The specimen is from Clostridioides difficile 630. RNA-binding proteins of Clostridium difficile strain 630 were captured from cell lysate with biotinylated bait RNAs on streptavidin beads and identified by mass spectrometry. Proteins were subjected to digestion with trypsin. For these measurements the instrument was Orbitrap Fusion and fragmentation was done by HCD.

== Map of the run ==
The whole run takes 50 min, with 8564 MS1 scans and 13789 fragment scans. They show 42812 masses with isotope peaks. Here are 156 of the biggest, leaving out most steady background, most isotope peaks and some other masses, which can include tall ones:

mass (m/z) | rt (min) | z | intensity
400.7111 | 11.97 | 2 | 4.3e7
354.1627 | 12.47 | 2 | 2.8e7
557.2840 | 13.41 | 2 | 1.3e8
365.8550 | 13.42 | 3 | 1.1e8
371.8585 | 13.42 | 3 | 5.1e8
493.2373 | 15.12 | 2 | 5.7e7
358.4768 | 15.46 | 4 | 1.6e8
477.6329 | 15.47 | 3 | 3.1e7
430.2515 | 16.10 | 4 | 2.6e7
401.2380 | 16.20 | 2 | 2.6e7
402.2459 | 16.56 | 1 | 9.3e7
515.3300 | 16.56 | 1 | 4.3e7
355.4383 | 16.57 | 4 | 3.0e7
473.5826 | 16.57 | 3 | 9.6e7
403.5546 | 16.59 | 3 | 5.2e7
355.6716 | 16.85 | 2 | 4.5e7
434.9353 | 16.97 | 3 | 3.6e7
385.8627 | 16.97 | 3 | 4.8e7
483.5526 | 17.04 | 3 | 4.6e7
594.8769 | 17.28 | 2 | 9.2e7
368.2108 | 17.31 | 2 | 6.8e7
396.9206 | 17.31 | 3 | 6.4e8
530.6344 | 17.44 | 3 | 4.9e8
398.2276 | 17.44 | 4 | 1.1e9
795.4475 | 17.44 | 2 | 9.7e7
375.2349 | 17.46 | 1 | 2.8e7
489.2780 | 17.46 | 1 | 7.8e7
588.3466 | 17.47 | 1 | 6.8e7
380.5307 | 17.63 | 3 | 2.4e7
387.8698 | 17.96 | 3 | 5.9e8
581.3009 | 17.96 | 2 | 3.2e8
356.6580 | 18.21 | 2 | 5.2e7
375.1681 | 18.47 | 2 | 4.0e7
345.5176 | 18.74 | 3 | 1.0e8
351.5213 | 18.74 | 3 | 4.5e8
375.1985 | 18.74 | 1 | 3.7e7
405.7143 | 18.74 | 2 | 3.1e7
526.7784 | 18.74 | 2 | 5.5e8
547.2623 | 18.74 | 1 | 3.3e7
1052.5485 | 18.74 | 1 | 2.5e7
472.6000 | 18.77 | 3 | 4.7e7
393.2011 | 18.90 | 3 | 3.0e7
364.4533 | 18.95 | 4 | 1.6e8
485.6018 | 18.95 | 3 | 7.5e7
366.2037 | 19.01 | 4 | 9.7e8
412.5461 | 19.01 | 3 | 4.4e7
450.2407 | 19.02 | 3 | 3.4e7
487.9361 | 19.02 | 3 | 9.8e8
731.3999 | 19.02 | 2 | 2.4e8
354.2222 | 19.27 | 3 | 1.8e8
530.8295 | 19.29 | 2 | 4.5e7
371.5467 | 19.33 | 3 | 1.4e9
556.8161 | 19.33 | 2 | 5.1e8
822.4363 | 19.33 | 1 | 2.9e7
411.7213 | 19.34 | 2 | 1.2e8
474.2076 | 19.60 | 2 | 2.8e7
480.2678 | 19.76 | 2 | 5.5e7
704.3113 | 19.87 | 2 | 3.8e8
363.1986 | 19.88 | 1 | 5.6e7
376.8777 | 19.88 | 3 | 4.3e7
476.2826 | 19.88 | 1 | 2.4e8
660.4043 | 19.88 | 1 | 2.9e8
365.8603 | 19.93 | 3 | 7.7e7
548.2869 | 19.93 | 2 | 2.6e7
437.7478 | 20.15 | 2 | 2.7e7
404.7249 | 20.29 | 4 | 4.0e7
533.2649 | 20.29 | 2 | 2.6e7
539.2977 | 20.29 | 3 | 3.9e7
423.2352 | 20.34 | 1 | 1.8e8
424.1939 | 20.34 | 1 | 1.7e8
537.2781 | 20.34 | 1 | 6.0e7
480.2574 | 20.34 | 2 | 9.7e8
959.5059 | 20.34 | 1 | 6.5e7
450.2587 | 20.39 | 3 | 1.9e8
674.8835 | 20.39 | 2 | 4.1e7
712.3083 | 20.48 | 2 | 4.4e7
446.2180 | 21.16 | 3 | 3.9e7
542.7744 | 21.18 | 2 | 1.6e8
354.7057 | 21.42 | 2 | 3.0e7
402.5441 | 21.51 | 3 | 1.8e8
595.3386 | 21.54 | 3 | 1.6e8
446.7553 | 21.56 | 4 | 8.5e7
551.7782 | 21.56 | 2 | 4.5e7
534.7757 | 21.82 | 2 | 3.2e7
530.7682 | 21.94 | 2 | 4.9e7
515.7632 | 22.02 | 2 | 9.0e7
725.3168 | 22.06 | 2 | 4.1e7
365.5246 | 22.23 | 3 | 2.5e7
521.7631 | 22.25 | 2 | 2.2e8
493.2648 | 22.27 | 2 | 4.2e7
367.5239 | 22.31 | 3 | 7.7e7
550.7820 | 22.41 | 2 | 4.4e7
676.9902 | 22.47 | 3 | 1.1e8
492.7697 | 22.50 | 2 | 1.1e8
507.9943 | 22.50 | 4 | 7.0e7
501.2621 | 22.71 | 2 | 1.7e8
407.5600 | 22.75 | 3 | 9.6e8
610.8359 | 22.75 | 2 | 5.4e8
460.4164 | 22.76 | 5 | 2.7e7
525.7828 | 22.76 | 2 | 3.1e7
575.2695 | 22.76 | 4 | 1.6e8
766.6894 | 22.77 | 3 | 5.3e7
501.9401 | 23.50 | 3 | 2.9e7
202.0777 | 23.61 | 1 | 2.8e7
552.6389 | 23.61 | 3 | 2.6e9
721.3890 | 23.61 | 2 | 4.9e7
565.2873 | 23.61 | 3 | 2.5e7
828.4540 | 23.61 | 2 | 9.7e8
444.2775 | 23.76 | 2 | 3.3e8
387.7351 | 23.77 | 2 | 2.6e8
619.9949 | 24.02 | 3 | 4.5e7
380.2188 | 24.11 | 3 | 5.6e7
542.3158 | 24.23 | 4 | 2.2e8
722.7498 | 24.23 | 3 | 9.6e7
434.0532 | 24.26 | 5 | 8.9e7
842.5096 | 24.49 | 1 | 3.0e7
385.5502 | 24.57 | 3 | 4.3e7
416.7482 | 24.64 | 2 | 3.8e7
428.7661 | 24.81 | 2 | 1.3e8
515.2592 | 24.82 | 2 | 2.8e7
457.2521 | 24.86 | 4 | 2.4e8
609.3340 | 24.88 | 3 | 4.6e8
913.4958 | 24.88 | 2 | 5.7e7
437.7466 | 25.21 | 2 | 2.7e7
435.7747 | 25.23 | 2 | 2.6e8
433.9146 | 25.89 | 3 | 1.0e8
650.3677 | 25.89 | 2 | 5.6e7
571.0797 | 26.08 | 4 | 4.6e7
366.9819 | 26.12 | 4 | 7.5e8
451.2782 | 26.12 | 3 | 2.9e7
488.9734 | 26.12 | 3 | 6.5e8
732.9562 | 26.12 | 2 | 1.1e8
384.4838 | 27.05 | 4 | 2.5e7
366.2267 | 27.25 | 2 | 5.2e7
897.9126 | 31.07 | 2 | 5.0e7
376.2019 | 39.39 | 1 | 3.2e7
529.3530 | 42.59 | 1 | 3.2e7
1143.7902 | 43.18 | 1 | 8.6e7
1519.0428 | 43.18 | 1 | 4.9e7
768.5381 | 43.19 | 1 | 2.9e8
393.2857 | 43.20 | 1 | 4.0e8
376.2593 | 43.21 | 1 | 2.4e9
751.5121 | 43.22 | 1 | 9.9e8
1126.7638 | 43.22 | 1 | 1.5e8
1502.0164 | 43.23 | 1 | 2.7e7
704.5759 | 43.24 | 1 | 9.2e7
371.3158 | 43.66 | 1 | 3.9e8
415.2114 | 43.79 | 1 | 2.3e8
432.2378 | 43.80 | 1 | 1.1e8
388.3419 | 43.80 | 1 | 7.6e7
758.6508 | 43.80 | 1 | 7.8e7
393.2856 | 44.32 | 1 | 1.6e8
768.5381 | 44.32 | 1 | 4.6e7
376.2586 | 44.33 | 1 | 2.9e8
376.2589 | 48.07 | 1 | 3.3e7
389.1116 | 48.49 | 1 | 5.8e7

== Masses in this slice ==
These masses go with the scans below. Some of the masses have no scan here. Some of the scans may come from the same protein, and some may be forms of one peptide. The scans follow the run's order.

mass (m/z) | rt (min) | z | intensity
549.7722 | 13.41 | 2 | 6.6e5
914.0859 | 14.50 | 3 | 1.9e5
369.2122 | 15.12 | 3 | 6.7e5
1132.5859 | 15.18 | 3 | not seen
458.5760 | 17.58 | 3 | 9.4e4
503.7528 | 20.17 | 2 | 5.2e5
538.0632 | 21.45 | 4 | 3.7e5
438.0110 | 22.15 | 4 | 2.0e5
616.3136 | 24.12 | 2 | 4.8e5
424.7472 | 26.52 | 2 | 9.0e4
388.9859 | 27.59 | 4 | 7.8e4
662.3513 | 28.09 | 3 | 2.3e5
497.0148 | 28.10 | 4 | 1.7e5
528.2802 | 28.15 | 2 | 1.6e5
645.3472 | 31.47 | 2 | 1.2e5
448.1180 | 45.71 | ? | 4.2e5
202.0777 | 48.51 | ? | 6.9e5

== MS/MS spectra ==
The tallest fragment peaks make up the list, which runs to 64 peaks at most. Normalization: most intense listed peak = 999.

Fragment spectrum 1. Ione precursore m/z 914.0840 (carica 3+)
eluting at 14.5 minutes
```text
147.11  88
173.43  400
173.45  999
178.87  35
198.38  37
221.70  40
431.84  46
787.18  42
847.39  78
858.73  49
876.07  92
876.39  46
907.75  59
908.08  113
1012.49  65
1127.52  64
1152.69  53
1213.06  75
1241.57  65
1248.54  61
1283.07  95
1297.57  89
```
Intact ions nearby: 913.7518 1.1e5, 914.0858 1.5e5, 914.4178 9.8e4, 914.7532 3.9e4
Ranked matches: no peptide assigned

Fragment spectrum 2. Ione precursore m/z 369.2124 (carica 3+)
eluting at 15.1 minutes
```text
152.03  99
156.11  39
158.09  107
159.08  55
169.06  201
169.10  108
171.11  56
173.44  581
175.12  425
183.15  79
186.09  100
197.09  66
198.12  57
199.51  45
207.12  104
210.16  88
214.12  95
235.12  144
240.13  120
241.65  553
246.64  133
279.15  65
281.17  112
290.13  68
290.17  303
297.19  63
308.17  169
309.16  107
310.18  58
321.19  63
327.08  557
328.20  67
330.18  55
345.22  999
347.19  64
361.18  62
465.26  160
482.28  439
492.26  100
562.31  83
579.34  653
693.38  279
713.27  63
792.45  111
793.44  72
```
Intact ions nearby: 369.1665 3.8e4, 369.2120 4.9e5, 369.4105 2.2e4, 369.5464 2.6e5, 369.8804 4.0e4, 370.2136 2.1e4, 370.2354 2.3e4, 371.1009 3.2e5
Ranked matches:
1. GQKVNPHGLR, very high, 99%
Ions assigned:
- y(3), 345.22
- y(5), 579.34
- y(4)^2, 241.65
- y(4), 482.28
- y(1), 175.12
- y(5)^2, 290.17
- y(6), 693.38
- b(2)-NH3, 169.06
- HGL internal, 308.17
- y(4)-NH3, 465.26
- PH internal, 235.12
- y(7), 792.45
- a(2), 158.09
- PH-CO internal, 207.12
- b(2), 186.09
- VN internal, 214.12
- y(5)-NH3, 562.31
- y(3)-NH3, 328.20
- b(4)-H2O^2, 198.12
- GL internal, 171.11

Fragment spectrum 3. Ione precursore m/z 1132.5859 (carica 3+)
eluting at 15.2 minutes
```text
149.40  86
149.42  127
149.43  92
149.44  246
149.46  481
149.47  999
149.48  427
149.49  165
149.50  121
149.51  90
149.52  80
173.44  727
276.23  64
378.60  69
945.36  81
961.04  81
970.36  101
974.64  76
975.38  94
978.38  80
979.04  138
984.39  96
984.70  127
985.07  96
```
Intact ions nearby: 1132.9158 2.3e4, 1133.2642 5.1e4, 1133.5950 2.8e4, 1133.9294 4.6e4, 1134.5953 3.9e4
Ranked matches: unidentified

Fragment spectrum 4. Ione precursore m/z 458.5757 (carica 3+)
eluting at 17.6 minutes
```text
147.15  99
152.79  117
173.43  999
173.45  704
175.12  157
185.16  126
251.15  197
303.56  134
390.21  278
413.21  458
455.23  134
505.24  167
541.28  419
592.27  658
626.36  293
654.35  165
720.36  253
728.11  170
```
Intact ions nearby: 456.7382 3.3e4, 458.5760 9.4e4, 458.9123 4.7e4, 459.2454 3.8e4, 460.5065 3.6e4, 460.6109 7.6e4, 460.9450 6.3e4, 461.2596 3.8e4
Ranked matches:
1. [+42.0106]-RVDQLKSDQSR, high, 85%
Ions assigned:
- y(5), 592.27
- b(3), 413.21
- b(4), 541.28
- y(3), 390.21
- y(6), 720.36
- y(4), 505.24
- b(5), 654.35
- y(1), 175.12

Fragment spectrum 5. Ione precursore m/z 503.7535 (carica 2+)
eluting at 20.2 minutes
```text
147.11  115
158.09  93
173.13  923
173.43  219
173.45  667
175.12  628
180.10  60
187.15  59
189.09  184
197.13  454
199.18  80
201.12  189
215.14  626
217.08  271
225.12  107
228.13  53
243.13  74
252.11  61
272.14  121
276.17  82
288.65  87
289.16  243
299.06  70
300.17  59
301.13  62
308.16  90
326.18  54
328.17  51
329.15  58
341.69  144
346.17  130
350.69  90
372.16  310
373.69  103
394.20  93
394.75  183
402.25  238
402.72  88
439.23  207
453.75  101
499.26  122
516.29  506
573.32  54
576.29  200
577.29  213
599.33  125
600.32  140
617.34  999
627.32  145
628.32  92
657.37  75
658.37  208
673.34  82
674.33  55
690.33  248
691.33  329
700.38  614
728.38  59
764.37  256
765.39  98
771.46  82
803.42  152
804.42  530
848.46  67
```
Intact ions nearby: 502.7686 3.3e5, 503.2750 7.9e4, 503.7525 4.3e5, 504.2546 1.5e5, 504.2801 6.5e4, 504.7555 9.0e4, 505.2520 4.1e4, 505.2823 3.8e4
Ranked matches:
1. EIM[+15.9949]TNLNR, very high, 99%
Ions assigned:
- y(5), 617.34
- y(1), 175.12
- a(2), 215.14
- y(6)-CH4SO, 700.38
- y(4), 516.29
- b(3)-H2O, 372.16
- y(6), 764.37
- y(2), 289.16
- y(3), 402.25
- y(7)^2, 439.23
- y(5)-H2O, 599.33
- y(4)-NH3, 499.26
- y(2)-NH3, 272.14
- b(2)-H2O, 225.12
- y(6)-H2O^2, 373.69
- y(1)-NH3, 158.09
- b(2), 243.13
- y(5)-H2O^2, 300.17
Likely co-fragmented peptide: SIINHYTR, charge 2, m/z 502.27; its peaks: b(2) 201.12, y(2) 276.17, y(4) 576.29, y(5) 690.33, b(6) 728.38, y(6) 803.42

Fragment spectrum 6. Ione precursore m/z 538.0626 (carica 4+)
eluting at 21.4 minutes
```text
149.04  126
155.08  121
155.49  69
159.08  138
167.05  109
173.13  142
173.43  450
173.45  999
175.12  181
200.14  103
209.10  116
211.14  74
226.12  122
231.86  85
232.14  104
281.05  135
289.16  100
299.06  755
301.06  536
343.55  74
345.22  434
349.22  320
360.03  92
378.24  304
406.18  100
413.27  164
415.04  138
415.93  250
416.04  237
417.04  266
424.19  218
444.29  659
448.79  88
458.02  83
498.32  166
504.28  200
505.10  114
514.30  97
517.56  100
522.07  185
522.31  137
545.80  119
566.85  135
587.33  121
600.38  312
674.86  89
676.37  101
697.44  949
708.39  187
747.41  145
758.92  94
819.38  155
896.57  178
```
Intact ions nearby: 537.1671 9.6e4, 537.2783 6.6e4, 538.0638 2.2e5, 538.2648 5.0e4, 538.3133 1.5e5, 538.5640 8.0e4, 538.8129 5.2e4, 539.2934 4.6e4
Ranked matches:
1. SANKIKM[+15.9949]DLHVAKPGVVIGR, very high, 99%
Ions assigned:
- y(7), 697.44
- y(4), 444.29
- y(3), 345.22
- y(7)^2, 349.22
- y(6), 600.38
- y(11)^3, 378.24
- y(12)^3, 415.93
- precursor-CH4SO^4, 522.07
- y(1), 175.12
- y(9), 896.57
- y(10)^2, 498.32
- y(8)^2, 413.27
- b(2), 159.08
- precursor-CH4SO^4 M+1, 522.31
- y(11)^2, 566.85
- y(2), 232.14
- b(5), 514.30
- y(9)^2, 448.79

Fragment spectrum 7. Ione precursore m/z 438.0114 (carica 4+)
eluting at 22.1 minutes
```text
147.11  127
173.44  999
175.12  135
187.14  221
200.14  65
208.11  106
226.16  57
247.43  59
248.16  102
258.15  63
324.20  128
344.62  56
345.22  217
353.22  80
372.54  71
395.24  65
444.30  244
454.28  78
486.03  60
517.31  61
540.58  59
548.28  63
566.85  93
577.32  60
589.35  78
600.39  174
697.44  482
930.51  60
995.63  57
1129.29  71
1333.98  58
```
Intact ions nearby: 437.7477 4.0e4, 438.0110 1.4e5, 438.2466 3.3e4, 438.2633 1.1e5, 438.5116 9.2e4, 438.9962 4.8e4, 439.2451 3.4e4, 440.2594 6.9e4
Against scan 6, this peptide measures about 400.20 Da lighter. The peaks in common include scan 6's y(1), y(3), y(4), y(6), y(7) and y(11)^2.
Ranked matches:
1. IKM[+15.9949]DLHVAKPGVVIGR, very high, 99%
Ions assigned:
- y(7), 697.44
- y(4), 444.30
- y(3), 345.22
- y(6), 600.39
- y(1), 175.12
- y(11)^2, 566.85
- PGVV internal, 353.22
- y(13)^3, 454.28
- y(10), 995.63

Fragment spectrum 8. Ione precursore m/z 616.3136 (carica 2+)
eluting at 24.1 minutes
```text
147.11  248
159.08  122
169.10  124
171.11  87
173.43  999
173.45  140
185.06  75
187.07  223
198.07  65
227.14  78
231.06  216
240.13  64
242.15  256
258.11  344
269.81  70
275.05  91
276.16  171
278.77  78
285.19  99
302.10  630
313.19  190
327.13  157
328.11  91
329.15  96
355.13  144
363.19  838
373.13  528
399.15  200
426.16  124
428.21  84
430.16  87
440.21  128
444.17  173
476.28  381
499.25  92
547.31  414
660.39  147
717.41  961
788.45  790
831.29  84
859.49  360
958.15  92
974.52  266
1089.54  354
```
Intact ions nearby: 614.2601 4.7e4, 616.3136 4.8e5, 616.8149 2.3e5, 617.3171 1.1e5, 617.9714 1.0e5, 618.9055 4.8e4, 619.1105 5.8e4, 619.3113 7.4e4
Ranked matches:
1. AADDAAGLAISEK, very high, 99%
Ions assigned:
- y(7), 717.41
- y(3), 363.19
- y(8), 788.45
- ADD internal, 302.10
- b(4), 373.13
- y(5), 547.31
- y(4), 476.28
- y(9), 859.49
- y(11), 1089.54
- b(3), 258.11
- y(10), 974.52
- AGL internal, 242.15
- y(1), 147.11
- AD internal, 187.07
- DD internal, 231.06
- AAGL internal, 313.19
- b(5), 444.17
- y(2), 276.16
- y(6), 660.39
- b(4)-H2O, 355.13
- b(5)-H2O, 426.16
- AD-CO internal, 159.08
- GL internal, 171.11

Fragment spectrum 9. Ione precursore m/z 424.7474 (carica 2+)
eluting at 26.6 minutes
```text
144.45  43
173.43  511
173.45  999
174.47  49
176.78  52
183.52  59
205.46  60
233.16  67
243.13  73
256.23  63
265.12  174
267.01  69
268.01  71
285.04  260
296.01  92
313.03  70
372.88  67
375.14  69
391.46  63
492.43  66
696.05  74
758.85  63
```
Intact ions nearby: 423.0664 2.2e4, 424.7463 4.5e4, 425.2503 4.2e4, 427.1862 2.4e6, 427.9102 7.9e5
Ranked matches: no confident match

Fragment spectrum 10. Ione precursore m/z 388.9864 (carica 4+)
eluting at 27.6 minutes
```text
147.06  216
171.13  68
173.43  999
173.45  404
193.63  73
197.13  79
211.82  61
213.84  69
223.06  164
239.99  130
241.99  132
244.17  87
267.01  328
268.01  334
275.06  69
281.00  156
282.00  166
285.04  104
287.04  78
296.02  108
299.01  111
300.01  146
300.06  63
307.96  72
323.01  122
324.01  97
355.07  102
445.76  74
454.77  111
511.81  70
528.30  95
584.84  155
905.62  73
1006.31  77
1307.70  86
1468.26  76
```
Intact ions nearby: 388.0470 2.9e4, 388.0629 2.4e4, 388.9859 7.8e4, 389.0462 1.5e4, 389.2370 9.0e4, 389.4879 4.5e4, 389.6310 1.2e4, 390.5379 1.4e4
Ranked matches: no peptide assigned

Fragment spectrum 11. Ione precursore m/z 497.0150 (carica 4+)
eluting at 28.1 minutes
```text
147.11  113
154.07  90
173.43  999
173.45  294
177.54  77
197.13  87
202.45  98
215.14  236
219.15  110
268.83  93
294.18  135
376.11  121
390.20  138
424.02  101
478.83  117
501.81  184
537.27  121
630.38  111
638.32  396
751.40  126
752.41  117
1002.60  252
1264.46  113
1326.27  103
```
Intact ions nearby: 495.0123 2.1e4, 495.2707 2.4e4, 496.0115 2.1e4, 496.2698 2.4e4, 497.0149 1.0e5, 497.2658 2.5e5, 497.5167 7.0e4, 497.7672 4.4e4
Ranked matches:
1. NSDYFVKEPGLDKVVFK, high, 90%
Ions assigned:
- y(9), 1002.60
- y(9)^2, 501.81
- y(2), 294.18
- y(1), 147.11
- y(11)^2, 630.38
- y(3)^2, 197.13
Likely co-fragmented peptide: ELITFGADK, charge 2, m/z 497.27; its peaks: y(4) 390.20, y(5) 537.27, y(6) 638.32, y(7) 751.40

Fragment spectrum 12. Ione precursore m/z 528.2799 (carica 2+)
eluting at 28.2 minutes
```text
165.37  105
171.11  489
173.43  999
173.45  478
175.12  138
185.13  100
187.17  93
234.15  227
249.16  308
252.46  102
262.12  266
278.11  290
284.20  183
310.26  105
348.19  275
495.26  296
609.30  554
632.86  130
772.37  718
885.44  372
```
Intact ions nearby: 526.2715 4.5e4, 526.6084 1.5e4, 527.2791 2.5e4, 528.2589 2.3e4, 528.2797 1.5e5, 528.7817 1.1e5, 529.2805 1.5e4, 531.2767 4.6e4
Ranked matches:
1. GILYNFNSK, very high, 99%
Ions assigned:
- y(6), 772.37
- y(5), 609.30
- b(2), 171.11
- y(7), 885.44
- y(4), 495.26
- YN internal, 278.11
- y(3), 348.19
- NF internal, 262.12
- y(2), 234.15
- b(3), 284.20

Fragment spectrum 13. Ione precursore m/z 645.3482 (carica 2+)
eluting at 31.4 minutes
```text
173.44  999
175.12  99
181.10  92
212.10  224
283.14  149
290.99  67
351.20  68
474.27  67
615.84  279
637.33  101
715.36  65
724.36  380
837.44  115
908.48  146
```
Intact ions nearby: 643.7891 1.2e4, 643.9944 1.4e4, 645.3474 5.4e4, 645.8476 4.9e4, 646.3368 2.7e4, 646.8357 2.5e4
Ranked matches:
1. GLPNALSYAIDR, very high, 99%
Ions assigned:
- y(6), 724.36
- PNA internal, 283.14
- y(8), 908.48
- y(7), 837.44
- y(5), 637.33
- y(1), 175.12
- y(4), 474.27

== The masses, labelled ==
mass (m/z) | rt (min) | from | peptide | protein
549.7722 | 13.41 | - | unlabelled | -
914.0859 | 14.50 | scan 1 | unlabelled | -
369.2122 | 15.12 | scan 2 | GQKVNPHGLR | rpsC
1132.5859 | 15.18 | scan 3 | unlabelled | -
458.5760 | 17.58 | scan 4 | [+42.0106]-RVDQLKSDQSR | KRT1 of Homo sapiens (or a close relative), a contaminant
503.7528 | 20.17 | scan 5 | EIM[+15.9949]TNLNR | Sporulation stage II, protein E (Q183C1)
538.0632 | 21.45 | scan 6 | SANKIKM[+15.9949]DLHVAKPGVVIGR | rpsC
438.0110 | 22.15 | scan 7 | IKM[+15.9949]DLHVAKPGVVIGR | rpsC
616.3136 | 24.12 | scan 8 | AADDAAGLAISEK | fliC
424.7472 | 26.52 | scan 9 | unlabelled | -
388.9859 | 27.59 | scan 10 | unlabelled | -
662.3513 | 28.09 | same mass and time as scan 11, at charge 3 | NSDYFVKEPGLDKVVFK | oppA
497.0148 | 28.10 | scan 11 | NSDYFVKEPGLDKVVFK | oppA
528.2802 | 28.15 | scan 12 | GILYNFNSK | oppA
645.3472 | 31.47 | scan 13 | GLPNALSYAIDR | oppA
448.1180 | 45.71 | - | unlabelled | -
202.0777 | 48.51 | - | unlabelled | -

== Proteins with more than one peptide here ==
- Scans 2, 6 and 7: 3 peptides of Small ribosomal subunit protein uS3 (rpsC, Q18CG5). These scans cover residues 2-11 and 61-80 of its 271 residues.
- Scans 11, 12 and 13: 3 peptides of ABC-type transport system, oligopeptide-family extracellular solute-binding protein (oppA, Q18A51). These scans cover residues 210-226, 275-283 and 292-303 of its 522 residues.